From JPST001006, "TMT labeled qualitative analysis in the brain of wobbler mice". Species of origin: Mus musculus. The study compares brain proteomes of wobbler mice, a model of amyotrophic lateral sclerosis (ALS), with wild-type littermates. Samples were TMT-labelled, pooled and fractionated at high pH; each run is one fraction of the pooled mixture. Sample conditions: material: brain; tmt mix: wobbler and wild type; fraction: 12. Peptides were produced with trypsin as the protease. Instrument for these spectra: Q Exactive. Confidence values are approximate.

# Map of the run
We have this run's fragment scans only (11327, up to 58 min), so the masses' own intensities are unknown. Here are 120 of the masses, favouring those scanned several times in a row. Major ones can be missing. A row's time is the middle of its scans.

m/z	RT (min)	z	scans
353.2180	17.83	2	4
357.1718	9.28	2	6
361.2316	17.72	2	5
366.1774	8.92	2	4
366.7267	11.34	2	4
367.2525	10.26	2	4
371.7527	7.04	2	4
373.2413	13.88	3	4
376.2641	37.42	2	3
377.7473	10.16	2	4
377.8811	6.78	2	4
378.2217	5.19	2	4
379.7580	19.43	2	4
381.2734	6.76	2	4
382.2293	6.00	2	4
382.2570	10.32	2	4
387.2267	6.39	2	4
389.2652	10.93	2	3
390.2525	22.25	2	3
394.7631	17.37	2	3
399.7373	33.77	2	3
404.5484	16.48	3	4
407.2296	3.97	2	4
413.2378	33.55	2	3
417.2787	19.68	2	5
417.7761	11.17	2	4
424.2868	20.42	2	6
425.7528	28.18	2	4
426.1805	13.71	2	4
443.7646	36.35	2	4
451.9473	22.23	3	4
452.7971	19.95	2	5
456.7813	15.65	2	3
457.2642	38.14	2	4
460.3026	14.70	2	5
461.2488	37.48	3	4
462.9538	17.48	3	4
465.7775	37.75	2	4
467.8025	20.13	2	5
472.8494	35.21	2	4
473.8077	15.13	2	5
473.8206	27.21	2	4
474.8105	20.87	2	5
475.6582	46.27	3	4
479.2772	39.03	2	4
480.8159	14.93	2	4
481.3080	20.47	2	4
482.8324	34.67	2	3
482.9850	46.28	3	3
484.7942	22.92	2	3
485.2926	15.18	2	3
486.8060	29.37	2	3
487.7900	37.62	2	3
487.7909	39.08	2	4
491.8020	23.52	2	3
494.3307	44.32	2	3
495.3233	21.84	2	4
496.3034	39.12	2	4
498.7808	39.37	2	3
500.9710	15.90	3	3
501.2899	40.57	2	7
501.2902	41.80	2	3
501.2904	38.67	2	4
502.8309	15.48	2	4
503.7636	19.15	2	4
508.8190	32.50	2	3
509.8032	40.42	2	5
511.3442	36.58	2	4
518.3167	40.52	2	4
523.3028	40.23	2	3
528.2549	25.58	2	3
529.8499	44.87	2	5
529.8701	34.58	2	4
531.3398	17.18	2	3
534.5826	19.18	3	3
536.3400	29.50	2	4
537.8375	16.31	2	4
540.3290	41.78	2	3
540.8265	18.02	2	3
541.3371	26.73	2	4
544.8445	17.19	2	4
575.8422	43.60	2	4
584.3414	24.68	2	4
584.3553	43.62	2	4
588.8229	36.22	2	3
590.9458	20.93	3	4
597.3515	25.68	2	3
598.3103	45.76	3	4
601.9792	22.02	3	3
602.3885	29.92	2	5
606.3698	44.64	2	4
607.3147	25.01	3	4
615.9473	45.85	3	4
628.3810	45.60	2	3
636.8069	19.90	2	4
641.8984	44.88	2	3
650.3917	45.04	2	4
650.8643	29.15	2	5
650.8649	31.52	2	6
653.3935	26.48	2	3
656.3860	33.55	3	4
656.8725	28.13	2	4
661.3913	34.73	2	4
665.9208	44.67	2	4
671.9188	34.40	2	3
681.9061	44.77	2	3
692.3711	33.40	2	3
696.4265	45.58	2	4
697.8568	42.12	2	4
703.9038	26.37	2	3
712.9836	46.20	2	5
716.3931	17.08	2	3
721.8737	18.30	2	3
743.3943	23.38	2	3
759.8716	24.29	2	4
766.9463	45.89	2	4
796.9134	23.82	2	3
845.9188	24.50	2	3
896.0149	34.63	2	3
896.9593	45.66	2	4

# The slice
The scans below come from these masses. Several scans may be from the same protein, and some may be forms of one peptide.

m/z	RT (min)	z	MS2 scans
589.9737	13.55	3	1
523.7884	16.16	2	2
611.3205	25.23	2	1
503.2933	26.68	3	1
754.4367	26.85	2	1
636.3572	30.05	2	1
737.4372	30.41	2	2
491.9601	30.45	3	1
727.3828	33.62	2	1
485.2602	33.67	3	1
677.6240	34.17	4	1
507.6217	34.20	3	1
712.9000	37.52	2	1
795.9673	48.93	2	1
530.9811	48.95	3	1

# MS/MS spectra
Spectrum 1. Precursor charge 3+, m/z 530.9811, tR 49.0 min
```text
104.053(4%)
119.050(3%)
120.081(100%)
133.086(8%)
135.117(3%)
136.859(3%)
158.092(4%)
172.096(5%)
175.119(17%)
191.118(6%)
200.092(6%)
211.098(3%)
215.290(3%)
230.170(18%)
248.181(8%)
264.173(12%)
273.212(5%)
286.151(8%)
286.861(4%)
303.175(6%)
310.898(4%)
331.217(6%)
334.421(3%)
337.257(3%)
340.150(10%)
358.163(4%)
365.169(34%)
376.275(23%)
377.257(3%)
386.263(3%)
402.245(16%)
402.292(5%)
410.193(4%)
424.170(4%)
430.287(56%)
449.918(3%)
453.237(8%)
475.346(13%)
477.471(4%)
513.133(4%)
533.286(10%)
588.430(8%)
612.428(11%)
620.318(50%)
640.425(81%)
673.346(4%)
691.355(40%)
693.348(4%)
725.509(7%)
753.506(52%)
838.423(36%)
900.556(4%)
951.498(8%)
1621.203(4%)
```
Matched peaks: 175.119 -> y1 +R, 303.175 -> y2 +Q, 402.245 -> y3 +V, 533.286 -> y4 +M, 620.318 -> y5 +S, 691.355 -> y6 +A, 838.423 -> y7 +F, 951.498 -> y8 +L, 331.217 -> b1 +(+229.16)-T, 430.287 -> b2 +V, 640.425 -> b4 +PL, 753.506 -> b5 +L, 158.092 -> y1-17, 286.151 -> y2-17, 673.346 -> y6-18, 402.292 -> a2, 612.428 -> a4, 725.509 -> a5, 104.053 -> immonium M, 120.081 -> immonium F, 230.170 -> cleaved tag
Top hit: (+229.16)-TVPLLFASMVQR
Assignment confidence: 99%
Source protein: Long-chain fatty acid transport protein 4 (Slc27a4, Q91VE0)

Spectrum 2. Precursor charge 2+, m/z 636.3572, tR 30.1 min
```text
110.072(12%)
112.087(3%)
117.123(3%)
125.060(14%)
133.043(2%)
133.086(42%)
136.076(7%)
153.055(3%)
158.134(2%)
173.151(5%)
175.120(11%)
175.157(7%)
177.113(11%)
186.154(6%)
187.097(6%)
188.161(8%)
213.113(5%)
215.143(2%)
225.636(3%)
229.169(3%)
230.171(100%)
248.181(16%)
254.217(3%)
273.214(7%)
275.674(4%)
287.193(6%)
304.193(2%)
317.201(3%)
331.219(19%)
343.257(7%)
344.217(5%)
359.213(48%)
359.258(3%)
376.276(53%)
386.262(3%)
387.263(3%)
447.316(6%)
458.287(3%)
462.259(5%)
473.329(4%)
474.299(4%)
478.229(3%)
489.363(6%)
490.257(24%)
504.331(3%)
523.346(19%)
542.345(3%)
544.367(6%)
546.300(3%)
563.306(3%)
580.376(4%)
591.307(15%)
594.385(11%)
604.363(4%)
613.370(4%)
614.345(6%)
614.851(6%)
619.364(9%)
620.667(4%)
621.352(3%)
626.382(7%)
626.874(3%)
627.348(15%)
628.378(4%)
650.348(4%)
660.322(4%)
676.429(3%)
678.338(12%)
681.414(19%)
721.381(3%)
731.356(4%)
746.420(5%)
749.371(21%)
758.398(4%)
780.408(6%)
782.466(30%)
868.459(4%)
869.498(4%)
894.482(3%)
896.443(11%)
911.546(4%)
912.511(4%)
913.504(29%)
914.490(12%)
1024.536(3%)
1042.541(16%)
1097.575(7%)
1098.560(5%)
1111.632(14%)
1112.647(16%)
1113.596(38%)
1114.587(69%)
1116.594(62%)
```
Matched peaks: 376.276 -> y1 +K(+229.16), 523.346 -> y2 +F, 594.385 -> y3 +A, 681.414 -> y4 +S, 782.466 -> y5 +T, 913.504 -> y6 +M, 359.213 -> b1 +(+229.16)-E, 490.257 -> b2 +M, 591.307 -> b3 +T, 678.338 -> b4 +S, 749.371 -> b5 +A, 896.443 -> b6 +F, 660.322 -> b4-18, 731.356 -> b5-18, 331.219 -> a1, 462.259 -> a2, 563.306 -> a3, 721.381 -> a5, 627.348 -> precursor-18^2, 230.171 -> cleaved tag
Top hit: (+229.16)-EMTSAFK(+229.16)
Assignment confidence: 99%
Source protein: Methylcrotonoyl-CoA carboxylase subunit alpha, mitochondrial (Mccc1, Q99MR8)

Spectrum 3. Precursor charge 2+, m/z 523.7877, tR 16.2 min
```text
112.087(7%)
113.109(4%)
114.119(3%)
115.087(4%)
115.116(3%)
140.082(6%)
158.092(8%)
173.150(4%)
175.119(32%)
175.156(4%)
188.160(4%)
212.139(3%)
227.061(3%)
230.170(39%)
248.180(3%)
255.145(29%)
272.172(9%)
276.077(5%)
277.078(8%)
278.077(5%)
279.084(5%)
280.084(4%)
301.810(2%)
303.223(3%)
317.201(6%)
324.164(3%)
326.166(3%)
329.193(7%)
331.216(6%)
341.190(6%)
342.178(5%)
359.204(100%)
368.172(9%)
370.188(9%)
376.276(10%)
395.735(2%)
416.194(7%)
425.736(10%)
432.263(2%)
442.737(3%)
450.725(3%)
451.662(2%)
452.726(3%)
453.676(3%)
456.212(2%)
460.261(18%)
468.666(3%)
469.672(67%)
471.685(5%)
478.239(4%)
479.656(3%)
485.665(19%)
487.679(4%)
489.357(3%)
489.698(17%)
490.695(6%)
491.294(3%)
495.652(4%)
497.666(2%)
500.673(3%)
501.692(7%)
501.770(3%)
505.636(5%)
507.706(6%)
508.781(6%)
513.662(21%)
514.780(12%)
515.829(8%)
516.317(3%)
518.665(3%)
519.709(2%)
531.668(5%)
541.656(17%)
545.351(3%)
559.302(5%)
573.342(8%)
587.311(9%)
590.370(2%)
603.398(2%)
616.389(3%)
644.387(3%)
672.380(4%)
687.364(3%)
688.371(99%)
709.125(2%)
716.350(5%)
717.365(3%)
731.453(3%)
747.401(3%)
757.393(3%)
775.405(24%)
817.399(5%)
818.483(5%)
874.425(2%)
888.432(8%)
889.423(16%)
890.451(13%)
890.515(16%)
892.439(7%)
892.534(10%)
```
Matched peaks: 175.119 -> y1 +R, 272.172 -> y2 +P, 359.204 -> y3 +S, 587.311 -> y5 +LD, 716.350 -> y6 +E, 331.216 -> b1 +(+229.16)-T, 460.261 -> b2 +E, 573.342 -> b3 +L, 688.371 -> b4 +D, 775.405 -> b5 +S, 158.092 -> y1-17, 255.145 -> y2-17, 341.190 -> y3-18, 342.178 -> y3-17, 757.393 -> b5-18, 303.223 -> a1, 432.263 -> a2, 545.351 -> a3, 514.780 -> precursor-18^2, 112.087 -> immonium R-17, 230.170 -> cleaved tag
Top hit: (+229.16)-TELDSPR
Assignment confidence: 99%
Source protein: Tenascin-R (Tnr, Q8BYI9) (or a close relative)

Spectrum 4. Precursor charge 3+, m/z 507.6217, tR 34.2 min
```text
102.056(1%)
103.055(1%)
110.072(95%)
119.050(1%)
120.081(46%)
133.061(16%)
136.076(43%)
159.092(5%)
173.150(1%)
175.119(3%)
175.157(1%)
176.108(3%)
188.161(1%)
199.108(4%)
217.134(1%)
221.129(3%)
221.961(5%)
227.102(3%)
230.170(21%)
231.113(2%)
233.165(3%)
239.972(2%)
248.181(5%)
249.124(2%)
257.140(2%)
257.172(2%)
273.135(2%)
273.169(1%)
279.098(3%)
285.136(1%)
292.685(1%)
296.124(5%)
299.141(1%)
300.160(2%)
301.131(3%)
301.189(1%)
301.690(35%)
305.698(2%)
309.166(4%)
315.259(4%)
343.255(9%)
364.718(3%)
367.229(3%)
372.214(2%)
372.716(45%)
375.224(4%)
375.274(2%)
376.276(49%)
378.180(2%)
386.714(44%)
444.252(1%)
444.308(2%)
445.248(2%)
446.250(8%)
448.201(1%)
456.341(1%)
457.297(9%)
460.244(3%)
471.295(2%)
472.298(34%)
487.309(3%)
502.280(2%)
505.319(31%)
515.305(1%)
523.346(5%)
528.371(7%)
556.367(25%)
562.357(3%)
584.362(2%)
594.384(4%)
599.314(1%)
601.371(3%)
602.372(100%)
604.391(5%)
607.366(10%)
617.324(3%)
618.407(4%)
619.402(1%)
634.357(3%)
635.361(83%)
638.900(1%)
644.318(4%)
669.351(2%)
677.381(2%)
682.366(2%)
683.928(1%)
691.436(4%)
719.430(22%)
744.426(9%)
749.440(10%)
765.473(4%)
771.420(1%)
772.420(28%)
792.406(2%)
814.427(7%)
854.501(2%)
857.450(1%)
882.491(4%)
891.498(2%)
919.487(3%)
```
Matched peaks: 376.276 -> y1 +K(+229.16), 505.319 -> y2 +E, 602.372 -> y3 +P, 301.690 -> y3^2, 749.440 -> y4 +F, 375.224 -> y4^2, 343.255 -> b1 +(+229.16)-L, 472.298 -> b2 +E, 635.361 -> b3 +Y, 772.420 -> b4 +H, 386.714 -> b4^2, 919.487 -> b5 +F, 460.244 -> b5^2, 487.309 -> y2-18, 584.362 -> y3-18, 292.685 -> y3-18^2, 315.259 -> a1, 607.366 -> a3, 744.426 -> a4, 891.498 -> a5, 199.108 -> internal PE-28, 227.102 -> internal PE, 257.140 -> internal HF-28, 273.135 -> internal YH-28, 285.136 -> internal HF, 301.131 -> internal YH, 448.201 -> internal YHF, 102.056 -> immonium E, 110.072 -> immonium H, 120.081 -> immonium F, 136.076 -> immonium Y, 230.170 -> cleaved tag
Top hit: (+229.16)-LEYHFPEK(+229.16)
Assignment confidence: 99%
Source protein: 3-phosphoinositide-dependent protein kinase 1 (Pdpk1, Q9Z2A0)

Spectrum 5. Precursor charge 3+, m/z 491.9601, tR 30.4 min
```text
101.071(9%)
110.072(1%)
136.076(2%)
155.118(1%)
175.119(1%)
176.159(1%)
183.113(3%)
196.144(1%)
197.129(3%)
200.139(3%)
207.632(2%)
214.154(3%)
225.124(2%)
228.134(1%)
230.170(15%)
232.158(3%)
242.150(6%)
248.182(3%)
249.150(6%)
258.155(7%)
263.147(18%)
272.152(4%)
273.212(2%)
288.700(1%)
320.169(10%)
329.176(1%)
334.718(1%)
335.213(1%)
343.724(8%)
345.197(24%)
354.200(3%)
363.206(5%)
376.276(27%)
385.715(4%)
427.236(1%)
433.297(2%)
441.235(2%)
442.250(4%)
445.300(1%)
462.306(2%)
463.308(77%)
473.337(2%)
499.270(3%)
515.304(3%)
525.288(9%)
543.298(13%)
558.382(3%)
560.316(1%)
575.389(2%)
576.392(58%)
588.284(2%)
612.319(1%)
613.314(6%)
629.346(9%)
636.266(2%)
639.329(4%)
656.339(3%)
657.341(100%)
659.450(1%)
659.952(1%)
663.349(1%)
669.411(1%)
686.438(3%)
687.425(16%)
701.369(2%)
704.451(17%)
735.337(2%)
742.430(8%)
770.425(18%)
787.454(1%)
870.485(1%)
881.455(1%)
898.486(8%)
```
Matched peaks: 376.276 -> y1 +K(+229.16), 463.308 -> y2 +S, 232.158 -> y2^2, 576.392 -> y3 +L, 288.700 -> y3^2, 704.451 -> y4 +Q, 345.197 -> b1 +(+229.16)-D, 442.250 -> b2 +P, 543.298 -> b3 +T, 657.341 -> b4 +N, 770.425 -> b5 +I, 898.486 -> b6 +Q, 445.300 -> y2-18, 558.382 -> y3-18, 686.438 -> y4-18, 687.425 -> y4-17, 343.724 -> y4-18^2, 525.288 -> b3-18, 639.329 -> b4-18, 881.455 -> b6-17, 515.304 -> a3, 629.346 -> a4, 742.430 -> a5, 870.485 -> a6, 200.139 -> internal NI-28, 214.154 -> internal IQ-28, 228.134 -> internal NI, 242.150 -> internal IQ, 101.071 -> immonium Q, 230.170 -> cleaved tag
Top hit: (+229.16)-DPTNIQLSK(+229.16)
Assignment confidence: 99%
Source protein: a variant or close relative of Spectrin alpha chain, non-erythrocytic 1 (Sptan1, P16546)

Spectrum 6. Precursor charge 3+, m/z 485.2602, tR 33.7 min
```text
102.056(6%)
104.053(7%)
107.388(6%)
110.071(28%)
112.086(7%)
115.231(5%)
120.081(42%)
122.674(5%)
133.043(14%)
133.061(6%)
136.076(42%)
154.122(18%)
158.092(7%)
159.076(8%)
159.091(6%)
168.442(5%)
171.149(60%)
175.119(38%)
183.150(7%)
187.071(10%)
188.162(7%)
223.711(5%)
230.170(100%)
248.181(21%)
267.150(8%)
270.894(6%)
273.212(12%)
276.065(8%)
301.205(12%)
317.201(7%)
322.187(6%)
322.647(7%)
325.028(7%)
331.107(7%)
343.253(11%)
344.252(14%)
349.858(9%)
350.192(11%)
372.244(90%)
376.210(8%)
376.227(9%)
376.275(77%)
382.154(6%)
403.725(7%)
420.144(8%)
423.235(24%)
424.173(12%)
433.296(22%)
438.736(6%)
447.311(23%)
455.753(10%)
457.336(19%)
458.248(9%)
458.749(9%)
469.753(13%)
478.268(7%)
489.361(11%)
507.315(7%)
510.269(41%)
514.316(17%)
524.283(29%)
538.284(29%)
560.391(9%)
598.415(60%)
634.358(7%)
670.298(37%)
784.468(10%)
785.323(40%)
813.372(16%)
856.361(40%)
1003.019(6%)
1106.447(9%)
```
Matched peaks: 175.119 -> y1 +R, 322.187 -> y2 +F, 423.235 -> y3 +T, 510.269 -> y4 +S, 670.298 -> y5 +C(+57.02), 785.323 -> y6 +D, 856.361 -> y7 +A, 301.205 -> b1 +(+229.16)-A, 372.244 -> b2 +A, 598.415 -> b4 +II, 158.092 -> y1-17, 273.212 -> a1, 344.252 -> a2, 457.336 -> a3, 112.086 -> immonium R-17, 120.081 -> immonium F, 133.043 -> immonium C(cam), 230.170 -> cleaved tag
Top hit: (+229.16)-AAIIADC(+57.02)STFR
Assignment confidence: 99%
Source protein: Eukaryotic translation initiation factor 4 gamma 3 (Eif4g3, Q80XI3)

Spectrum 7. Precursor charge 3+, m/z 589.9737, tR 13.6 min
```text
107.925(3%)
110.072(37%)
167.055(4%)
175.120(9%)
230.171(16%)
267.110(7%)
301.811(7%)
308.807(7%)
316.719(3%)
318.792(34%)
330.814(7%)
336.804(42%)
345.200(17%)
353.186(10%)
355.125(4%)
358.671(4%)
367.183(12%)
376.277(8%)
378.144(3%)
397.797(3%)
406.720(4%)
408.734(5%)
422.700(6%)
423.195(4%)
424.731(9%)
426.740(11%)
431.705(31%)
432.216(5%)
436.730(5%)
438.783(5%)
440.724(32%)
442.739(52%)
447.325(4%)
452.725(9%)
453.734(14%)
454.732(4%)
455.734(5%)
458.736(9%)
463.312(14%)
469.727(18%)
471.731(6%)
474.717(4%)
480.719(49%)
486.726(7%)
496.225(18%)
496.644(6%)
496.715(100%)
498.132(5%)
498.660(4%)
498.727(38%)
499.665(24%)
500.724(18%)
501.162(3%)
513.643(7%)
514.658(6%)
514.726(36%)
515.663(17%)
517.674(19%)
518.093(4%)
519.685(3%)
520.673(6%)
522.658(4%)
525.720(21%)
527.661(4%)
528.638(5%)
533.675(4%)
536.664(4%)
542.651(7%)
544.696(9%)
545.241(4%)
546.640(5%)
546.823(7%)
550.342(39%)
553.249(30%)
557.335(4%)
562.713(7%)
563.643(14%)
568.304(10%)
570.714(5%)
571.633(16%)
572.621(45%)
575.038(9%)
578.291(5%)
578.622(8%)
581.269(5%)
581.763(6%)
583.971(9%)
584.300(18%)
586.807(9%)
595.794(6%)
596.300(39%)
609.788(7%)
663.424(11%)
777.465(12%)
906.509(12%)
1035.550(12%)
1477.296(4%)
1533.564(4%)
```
Matched peaks: 376.277 -> y1 +K(+229.16), 463.312 -> y2 +S, 550.342 -> y3 +S, 663.424 -> y4 +I, 777.465 -> y5 +N, 906.509 -> y6 +E, 1035.550 -> y7 +E, 586.807 -> y8^2 +H, 345.200 -> b1 +(+229.16)-N(+0.98), 596.300 -> b3 +NH, 367.183 -> b4^2 +H, 431.705 -> b5^2 +E, 496.225 -> b6^2 +E, 553.249 -> b7^2 +N, 609.788 -> b8^2 +I, 578.291 -> b3-18, 358.671 -> b4-17^2, 422.700 -> b5-18^2, 423.195 -> b5-17^2, 568.304 -> a3, 583.971 -> precursor-18^3, 584.300 -> precursor-17^3, 110.072 -> immonium H, 230.171 -> cleaved tag
Top hit: (+229.16)-N(+0.98)NHHEENISSK(+229.16)
Assignment confidence: 95%
Source protein: Spectrin alpha chain, non-erythrocytic 1 (Sptan1, P16546)

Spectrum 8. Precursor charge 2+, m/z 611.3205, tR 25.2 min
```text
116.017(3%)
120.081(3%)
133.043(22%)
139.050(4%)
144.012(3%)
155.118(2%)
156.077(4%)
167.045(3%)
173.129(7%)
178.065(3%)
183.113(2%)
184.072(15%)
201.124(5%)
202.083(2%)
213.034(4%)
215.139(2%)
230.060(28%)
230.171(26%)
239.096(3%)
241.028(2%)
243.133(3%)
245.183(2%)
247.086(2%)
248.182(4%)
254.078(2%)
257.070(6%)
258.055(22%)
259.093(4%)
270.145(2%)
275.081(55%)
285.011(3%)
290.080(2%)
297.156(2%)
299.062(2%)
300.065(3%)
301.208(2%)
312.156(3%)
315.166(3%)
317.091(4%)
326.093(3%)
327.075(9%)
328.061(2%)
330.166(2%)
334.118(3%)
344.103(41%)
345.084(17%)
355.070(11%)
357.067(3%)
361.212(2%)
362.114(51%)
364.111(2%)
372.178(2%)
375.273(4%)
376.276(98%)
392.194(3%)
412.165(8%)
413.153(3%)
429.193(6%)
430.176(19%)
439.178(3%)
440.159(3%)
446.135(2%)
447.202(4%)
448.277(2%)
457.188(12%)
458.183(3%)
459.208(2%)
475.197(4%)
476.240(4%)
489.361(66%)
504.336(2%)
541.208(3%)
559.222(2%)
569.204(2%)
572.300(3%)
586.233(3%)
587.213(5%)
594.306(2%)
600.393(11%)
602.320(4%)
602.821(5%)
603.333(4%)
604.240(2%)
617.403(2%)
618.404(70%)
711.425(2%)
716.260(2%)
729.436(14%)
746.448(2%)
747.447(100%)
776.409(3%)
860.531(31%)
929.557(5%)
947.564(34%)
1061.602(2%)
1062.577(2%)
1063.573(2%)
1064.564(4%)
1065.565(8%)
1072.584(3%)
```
Matched peaks: 376.276 -> y1 +K(+229.16), 489.361 -> y2 +I, 618.404 -> y3 +E, 747.447 -> y4 +E, 860.531 -> y5 +L, 947.564 -> y6 +S, 1061.602 -> y7 +N, 275.081 -> b2 +C(+57.02)N, 362.114 -> b3 +S, 475.197 -> b4 +L, 604.240 -> b5 +E, 600.393 -> y3-18, 729.436 -> y4-18, 929.557 -> y6-18, 257.070 -> b2-18, 258.055 -> b2-17, 344.103 -> b3-18, 345.084 -> b3-17, 457.188 -> b4-18, 586.233 -> b5-18, 587.213 -> b5-17, 716.260 -> b6-17, 133.043 -> a1, 247.086 -> a2, 334.118 -> a3, 447.202 -> a4, 602.320 -> precursor-18^2, 173.129 -> internal SL-28, 183.113 -> internal SL-18, 184.072 -> internal NS-18, 201.124 -> internal SL, 202.083 -> internal NS, 215.139 -> internal LE-28, 243.133 -> internal LE, 259.093 -> internal EE, 297.156 -> internal NSL-18, 312.156 -> internal SLE-18, 315.166 -> internal NSL, 330.166 -> internal SLE, 372.178 -> internal LEE, 459.208 -> internal SLEE, 230.171 -> cleaved tag, 602.821 -> precursor-18^2+i
Top hit: C(+57.02)NSLEEIK(+229.16)
Assignment confidence: 99%
Source protein: Spectrin alpha chain, non-erythrocytic 1 (Sptan1, P16546)

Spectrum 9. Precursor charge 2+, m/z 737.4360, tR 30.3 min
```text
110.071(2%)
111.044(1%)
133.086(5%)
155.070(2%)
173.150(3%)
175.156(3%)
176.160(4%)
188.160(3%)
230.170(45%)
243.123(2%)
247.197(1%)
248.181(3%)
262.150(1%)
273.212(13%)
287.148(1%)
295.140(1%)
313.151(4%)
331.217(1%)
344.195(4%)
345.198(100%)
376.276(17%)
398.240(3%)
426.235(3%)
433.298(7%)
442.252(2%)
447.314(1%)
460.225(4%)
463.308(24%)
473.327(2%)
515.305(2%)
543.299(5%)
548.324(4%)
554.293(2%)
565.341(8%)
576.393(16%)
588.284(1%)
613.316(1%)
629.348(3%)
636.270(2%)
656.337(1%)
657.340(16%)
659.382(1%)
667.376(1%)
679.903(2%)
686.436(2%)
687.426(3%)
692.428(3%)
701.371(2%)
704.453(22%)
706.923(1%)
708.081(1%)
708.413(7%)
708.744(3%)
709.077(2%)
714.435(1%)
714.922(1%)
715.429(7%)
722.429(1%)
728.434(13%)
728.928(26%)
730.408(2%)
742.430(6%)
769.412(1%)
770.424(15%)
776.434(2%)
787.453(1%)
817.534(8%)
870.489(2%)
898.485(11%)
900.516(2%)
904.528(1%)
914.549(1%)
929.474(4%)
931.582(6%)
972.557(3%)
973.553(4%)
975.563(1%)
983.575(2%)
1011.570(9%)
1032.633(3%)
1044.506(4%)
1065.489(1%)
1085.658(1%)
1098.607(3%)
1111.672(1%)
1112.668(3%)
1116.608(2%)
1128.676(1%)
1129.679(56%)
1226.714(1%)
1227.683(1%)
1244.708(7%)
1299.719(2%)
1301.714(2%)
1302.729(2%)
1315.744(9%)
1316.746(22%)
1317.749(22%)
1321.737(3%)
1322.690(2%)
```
Same neutral mass as scan 5, in a different charge state and at about the same time. The peaks in common include scan 5's b3, b4, b5, b6, y1, y2, y3 and y4.
Matched peaks: 376.276 -> y1 +K(+229.16), 463.308 -> y2 +S, 576.393 -> y3 +L, 704.453 -> y4 +Q, 817.534 -> y5 +I, 931.582 -> y6 +N, 1032.633 -> y7 +T, 1129.679 -> y8 +P, 565.341 -> y8^2, 345.198 -> b1 +(+229.16)-D, 442.252 -> b2 +P, 543.299 -> b3 +T, 657.340 -> b4 +N, 770.424 -> b5 +I, 898.485 -> b6 +Q, 1011.570 -> b7 +L, 1098.607 -> b8 +S, 686.436 -> y4-18, 687.426 -> y4-17, 914.549 -> y6-17, 1111.672 -> y8-18, 515.305 -> a3, 629.348 -> a4, 742.430 -> a5, 870.489 -> a6, 983.575 -> a7, 728.434 -> precursor-18^2, 728.928 -> precursor-17^2, 295.140 -> internal PTN-18, 313.151 -> internal PTN, 426.235 -> internal PTNI, 554.293 -> internal PTNIQ, 667.376 -> internal PTNIQL, 230.170 -> cleaved tag
Top hit: (+229.16)-DPTNIQLSK(+229.16)
Assignment confidence: 99%
Source protein: a variant or close relative of Spectrin alpha chain, non-erythrocytic 1 (Sptan1, P16546)

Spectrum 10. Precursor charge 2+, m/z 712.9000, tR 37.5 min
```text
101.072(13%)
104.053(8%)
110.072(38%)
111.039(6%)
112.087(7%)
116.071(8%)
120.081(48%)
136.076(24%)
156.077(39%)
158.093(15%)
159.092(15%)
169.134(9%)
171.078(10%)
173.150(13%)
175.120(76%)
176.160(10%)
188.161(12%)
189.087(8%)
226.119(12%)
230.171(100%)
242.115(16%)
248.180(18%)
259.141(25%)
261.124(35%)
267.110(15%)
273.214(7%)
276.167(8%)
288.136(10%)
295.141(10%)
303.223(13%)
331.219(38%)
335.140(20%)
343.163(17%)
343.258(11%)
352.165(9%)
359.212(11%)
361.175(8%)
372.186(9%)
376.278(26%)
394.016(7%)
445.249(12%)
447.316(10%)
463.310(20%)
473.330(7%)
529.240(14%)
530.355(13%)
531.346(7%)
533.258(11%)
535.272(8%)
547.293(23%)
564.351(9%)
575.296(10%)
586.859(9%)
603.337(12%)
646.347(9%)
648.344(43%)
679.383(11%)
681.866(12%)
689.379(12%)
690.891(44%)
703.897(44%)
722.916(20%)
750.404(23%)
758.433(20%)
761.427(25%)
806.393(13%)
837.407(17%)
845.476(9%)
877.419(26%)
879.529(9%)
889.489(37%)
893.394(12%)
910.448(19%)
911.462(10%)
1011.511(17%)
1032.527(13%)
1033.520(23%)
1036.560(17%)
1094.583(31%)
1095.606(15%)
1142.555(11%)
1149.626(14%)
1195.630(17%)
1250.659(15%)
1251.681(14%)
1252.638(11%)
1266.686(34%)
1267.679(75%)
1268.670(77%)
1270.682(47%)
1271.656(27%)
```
Matched peaks: 175.120 -> y1 +R, 276.167 -> y2 +T, 1094.583 -> y9, 331.219 -> b1 +(+229.16)-T, 547.293 -> b3 +SE, 648.344 -> b4 +T, 761.427 -> b5 +I, 889.489 -> b6 +Q, 1036.560 -> b7 +F, 1149.626 -> b8 +L, 158.093 -> y1-17, 259.141 -> y2-17, 303.223 -> a1, 703.897 -> precursor-18^2, 101.072 -> immonium Q, 112.087 -> immonium R-17, 120.081 -> immonium F, 230.171 -> cleaved tag
Top hit: (+229.16)-TSETIQFLTR
Assignment confidence: 99%
Source protein: EEF1A lysine methyltransferase 1 (Eef1akmt1, Q9CY45)

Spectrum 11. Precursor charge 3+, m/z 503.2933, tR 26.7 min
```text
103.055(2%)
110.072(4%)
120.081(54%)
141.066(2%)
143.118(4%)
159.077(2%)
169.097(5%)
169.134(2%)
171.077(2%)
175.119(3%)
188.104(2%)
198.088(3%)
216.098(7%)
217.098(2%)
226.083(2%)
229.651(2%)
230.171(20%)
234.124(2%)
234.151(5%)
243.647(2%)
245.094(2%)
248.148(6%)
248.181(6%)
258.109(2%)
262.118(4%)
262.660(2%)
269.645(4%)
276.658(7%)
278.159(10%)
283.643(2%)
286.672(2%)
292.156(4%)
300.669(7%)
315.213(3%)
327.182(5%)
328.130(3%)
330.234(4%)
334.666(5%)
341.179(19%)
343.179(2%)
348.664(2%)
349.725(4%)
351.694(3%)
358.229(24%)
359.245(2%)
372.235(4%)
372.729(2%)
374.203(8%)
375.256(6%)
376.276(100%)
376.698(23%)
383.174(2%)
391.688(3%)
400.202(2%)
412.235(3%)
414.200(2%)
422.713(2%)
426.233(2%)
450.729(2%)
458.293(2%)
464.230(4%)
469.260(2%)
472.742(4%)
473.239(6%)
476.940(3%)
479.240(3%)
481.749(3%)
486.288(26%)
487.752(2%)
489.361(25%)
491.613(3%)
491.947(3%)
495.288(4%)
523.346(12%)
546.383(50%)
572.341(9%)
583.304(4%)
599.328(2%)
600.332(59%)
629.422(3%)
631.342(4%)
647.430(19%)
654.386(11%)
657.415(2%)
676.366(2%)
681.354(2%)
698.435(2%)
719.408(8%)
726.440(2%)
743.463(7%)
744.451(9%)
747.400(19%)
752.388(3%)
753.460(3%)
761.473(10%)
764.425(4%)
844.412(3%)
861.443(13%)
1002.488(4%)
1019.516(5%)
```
Matched peaks: 376.276 -> y1 +K(+229.16), 489.361 -> y2 +I, 546.383 -> y3 +G, 647.430 -> y4 +T, 761.473 -> y5 +N, 358.229 -> b1 +(+229.16)-Q, 486.288 -> b2 +Q, 600.332 -> b3 +N, 747.400 -> b4 +F, 861.443 -> b5 +N, 1019.516 -> b7 +TG, 629.422 -> y4-18, 315.213 -> y4-18^2, 743.463 -> y5-18, 744.451 -> y5-17, 372.235 -> y5-18^2, 372.729 -> y5-17^2, 469.260 -> b2-17, 583.304 -> b3-17, 844.412 -> b5-17, 1002.488 -> b7-17, 330.234 -> a1, 458.293 -> a2, 572.341 -> a3, 719.408 -> a4, 141.066 -> internal TG-18, 159.077 -> internal TG, 188.104 -> internal NT-28, 198.088 -> internal NT-18, 216.098 -> internal NT, 234.124 -> internal NF-28, 262.118 -> internal NF, 120.081 -> immonium F, 230.171 -> cleaved tag
Top hit: (+229.16)-QQNFNTGIK(+229.16)
Assignment confidence: 99%
Source protein: Spectrin alpha chain, non-erythrocytic 1 (Sptan1, P16546)

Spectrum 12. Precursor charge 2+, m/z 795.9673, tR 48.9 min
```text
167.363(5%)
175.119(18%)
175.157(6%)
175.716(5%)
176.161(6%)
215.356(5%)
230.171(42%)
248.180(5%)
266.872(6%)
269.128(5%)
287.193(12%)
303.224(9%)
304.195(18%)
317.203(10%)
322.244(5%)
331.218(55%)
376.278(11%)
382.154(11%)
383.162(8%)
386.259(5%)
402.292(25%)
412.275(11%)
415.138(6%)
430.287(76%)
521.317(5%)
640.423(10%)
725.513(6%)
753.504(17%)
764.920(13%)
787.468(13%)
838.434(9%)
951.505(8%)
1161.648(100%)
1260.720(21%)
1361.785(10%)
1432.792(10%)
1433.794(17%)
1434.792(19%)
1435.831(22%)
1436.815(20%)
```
Same neutral mass as scan 1, at another charge and at about the same time. Recurring here: scan 1's b1, b2, b4, b5, y1, y7 and y8.
Matched peaks: 175.119 -> y1 +R, 838.434 -> y7, 951.505 -> y8 +L, 1161.648 -> y10 +PL, 1260.720 -> y11 +V, 331.218 -> b1 +(+229.16)-T, 430.287 -> b2 +V, 640.423 -> b4 +PL, 753.504 -> b5 +L, 412.275 -> b2-18, 303.224 -> a1, 402.292 -> a2, 725.513 -> a5, 230.171 -> cleaved tag
Top hit: (+229.16)-TVPLLFASMVQR
Assignment confidence: 90%
Source protein: Long-chain fatty acid transport protein 4 (Slc27a4, Q91VE0)

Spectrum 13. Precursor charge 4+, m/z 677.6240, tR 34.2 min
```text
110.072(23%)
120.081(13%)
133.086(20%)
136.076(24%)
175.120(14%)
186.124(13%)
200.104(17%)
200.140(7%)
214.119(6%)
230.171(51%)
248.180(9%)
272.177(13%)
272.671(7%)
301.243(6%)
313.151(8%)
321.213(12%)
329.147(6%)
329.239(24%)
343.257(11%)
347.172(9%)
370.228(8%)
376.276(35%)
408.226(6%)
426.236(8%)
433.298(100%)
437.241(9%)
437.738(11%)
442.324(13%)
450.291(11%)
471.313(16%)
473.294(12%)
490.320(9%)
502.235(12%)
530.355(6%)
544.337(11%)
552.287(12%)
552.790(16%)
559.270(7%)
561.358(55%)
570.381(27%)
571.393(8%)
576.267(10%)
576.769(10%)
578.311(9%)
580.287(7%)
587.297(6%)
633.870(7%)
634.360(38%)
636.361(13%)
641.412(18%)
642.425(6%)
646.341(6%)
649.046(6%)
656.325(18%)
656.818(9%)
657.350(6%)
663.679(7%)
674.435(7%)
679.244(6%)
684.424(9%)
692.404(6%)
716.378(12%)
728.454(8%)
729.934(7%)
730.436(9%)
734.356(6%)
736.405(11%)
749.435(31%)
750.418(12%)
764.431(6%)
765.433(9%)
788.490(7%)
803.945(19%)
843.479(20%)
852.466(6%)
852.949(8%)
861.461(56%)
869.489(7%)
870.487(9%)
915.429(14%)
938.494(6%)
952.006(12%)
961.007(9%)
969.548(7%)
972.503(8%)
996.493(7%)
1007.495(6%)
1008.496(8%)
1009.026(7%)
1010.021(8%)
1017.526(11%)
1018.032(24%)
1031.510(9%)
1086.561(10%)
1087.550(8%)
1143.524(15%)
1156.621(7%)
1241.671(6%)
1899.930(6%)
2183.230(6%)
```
Matched peaks: 376.276 -> y1 +K(+229.16), 433.298 -> y2 +G, 561.358 -> y3 +Q, 674.435 -> y4 +L, 788.490 -> y5 +N, 729.934 -> y9^2, 343.257 -> b1 +(+229.16)-L, 471.313 -> b2 +Q, 570.381 -> b3 +V, 641.412 -> b4 +A, 728.454 -> b5 +S, 843.479 -> b6 +D, 972.503 -> b7 +E, 1086.561 -> b8 +N, 803.945 -> b10^2 +YK(+229.16), 861.461 -> b11^2 +D, 1017.526 -> b14^2 +PTN, 544.337 -> y3-17, 272.671 -> y3-17^2, 969.548 -> y7-17, 852.466 -> b11-18^2, 852.949 -> b11-17^2, 952.006 -> b13-17^2, 1009.026 -> b14-17^2, 313.151 -> internal PTN, 426.236 -> internal PTNL, 136.076 -> immonium Y, 230.171 -> cleaved tag, 730.436 -> y9^2+i, 1018.032 -> b14^2+i
Top hit: (+229.16)-LQVASDENYK(+229.16)DPTNLQGK(+229.16)
Assignment confidence: 99%
Source protein: Spectrin alpha chain, non-erythrocytic 1 (Sptan1, P16546)

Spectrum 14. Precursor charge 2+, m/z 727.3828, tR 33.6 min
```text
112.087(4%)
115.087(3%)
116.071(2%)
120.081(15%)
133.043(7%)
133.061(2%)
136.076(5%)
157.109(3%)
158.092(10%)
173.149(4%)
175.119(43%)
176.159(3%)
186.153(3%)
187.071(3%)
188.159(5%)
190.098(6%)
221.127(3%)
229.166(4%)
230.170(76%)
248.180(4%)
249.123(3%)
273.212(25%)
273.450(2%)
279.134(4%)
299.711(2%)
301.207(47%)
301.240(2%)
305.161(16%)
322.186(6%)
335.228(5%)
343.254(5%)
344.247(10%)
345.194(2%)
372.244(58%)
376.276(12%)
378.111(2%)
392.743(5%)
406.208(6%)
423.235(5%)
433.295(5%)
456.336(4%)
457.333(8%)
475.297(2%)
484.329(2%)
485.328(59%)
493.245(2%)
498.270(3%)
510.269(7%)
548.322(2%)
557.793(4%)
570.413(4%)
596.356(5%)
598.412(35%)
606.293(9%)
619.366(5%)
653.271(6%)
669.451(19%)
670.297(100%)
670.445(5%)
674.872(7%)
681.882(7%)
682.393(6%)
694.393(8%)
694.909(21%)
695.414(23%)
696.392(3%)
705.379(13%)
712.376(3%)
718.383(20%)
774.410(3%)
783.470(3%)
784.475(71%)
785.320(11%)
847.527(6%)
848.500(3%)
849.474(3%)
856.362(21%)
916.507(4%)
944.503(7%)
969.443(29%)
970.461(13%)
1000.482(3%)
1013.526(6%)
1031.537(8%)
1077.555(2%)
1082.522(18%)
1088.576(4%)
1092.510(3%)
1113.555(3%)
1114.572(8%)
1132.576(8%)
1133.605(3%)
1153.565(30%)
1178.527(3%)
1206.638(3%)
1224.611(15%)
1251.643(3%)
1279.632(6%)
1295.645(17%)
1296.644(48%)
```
The same neutral mass as scan 6, in a different charge state and at about the same time. Recurring here: scan 6's b4, y1, y2, y3, y4, y5, y6 and y7.
Matched peaks: 175.119 -> y1 +R, 322.186 -> y2 +F, 423.235 -> y3 +T, 510.269 -> y4 +S, 670.297 -> y5 +C(+57.02), 785.320 -> y6 +D, 856.362 -> y7 +A, 969.443 -> y8 +I, 1082.522 -> y9 +I, 1153.565 -> y10 +A, 301.207 -> b1 +(+229.16)-A, 372.244 -> b2 +A, 485.328 -> b3 +I, 598.412 -> b4 +I, 669.451 -> b5 +A, 784.475 -> b6 +D, 944.503 -> b7 +C(+57.02), 1031.537 -> b8 +S, 1132.576 -> b9 +T, 157.109 -> y1-18, 158.092 -> y1-17, 305.161 -> y2-17, 406.208 -> y3-17, 493.245 -> y4-17, 653.271 -> y5-17, 1013.526 -> b8-18, 1114.572 -> b9-18, 273.212 -> a1, 344.247 -> a2, 457.333 -> a3, 570.413 -> a4, 916.507 -> a7, 718.383 -> precursor-18^2, 187.071 -> internal AD, 221.127 -> internal TF-28, 249.123 -> internal TF, 112.087 -> immonium R-17, 120.081 -> immonium F, 133.043 -> immonium C(cam), 230.170 -> cleaved tag
Top hit: (+229.16)-AAIIADC(+57.02)STFR
Assignment confidence: 99%
Source protein: Eukaryotic translation initiation factor 4 gamma 3 (Eif4g3, Q80XI3)

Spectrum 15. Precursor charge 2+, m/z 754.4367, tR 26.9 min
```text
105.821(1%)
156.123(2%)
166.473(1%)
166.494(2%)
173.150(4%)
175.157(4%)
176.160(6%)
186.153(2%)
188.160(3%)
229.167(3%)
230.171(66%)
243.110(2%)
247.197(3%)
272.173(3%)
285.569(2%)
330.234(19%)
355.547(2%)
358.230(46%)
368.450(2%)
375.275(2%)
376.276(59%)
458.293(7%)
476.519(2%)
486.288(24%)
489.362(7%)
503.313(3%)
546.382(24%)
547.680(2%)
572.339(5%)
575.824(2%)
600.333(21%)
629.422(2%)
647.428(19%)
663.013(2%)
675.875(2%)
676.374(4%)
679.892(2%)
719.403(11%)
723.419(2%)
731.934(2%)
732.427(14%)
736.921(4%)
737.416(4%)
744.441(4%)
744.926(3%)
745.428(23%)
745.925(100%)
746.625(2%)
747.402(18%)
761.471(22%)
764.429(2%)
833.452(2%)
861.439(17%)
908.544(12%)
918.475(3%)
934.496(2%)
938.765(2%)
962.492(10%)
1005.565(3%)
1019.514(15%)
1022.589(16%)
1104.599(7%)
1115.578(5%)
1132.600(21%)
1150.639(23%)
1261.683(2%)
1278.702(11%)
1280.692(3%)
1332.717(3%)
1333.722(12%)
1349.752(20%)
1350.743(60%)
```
The same neutral mass as scan 11, at another charge and at about the same time. Recurring here: that scan's b4, b5, b7, y1, y2, y3, y4 and y5.
Matched peaks: 376.276 -> y1 +K(+229.16), 489.362 -> y2 +I, 546.382 -> y3 +G, 647.428 -> y4 +T, 761.471 -> y5 +N, 908.544 -> y6 +F, 1022.589 -> y7 +N, 1150.639 -> y8 +Q, 575.824 -> y8^2, 358.230 -> b1 +(+229.16)-Q, 486.288 -> b2 +Q, 600.333 -> b3 +N, 747.402 -> b4 +F, 861.439 -> b5 +N, 962.492 -> b6 +T, 1019.514 -> b7 +G, 1132.600 -> b8 +I, 629.422 -> y4-18, 744.441 -> y5-17, 1005.565 -> y7-17, 1115.578 -> b8-17, 330.234 -> a1, 458.293 -> a2, 572.339 -> a3, 719.403 -> a4, 833.452 -> a5, 934.496 -> a6, 1104.599 -> a8, 745.428 -> precursor-18^2, 745.925 -> precursor-17^2, 243.110 -> internal QN, 230.171 -> cleaved tag
Top hit: (+229.16)-QQNFNTGIK(+229.16)
Assignment confidence: 99%
Source protein: Spectrin alpha chain, non-erythrocytic 1 (Sptan1, P16546)

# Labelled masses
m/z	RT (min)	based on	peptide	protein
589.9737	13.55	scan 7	(+229.16)-N(+0.98)NHHEENISSK(+229.16)	Sptan1
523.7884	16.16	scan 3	(+229.16)-TELDSPR	Tnr (or a close relative)
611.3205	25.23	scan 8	C(+57.02)NSLEEIK(+229.16)	Sptan1
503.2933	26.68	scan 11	(+229.16)-QQNFNTGIK(+229.16)	Sptan1
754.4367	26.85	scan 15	(+229.16)-QQNFNTGIK(+229.16)	Sptan1
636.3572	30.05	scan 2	(+229.16)-EMTSAFK(+229.16)	Mccc1
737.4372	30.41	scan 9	(+229.16)-DPTNIQLSK(+229.16)	a variant or close relative of Sptan1
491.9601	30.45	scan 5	(+229.16)-DPTNIQLSK(+229.16)	a variant or close relative of Sptan1
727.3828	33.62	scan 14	(+229.16)-AAIIADC(+57.02)STFR	Eif4g3
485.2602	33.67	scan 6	(+229.16)-AAIIADC(+57.02)STFR	Eif4g3
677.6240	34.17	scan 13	(+229.16)-LQVASDENYK(+229.16)DPTNLQGK(+229.16)	Sptan1
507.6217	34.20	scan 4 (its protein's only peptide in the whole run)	(+229.16)-LEYHFPEK(+229.16)	Pdpk1 (rests on one peptide)
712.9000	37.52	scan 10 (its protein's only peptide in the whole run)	(+229.16)-TSETIQFLTR	Eef1akmt1 (rests on one peptide)
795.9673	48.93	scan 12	(+229.16)-TVPLLFASMVQR	Slc27a4
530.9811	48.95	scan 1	(+229.16)-TVPLLFASMVQR	Slc27a4

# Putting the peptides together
- Scans 5, 7, 8, 9, 11, 13 and 15: 5 peptides of Spectrin alpha chain, non-erythrocytic 1 (Sptan1, P16546) or of its close relatives.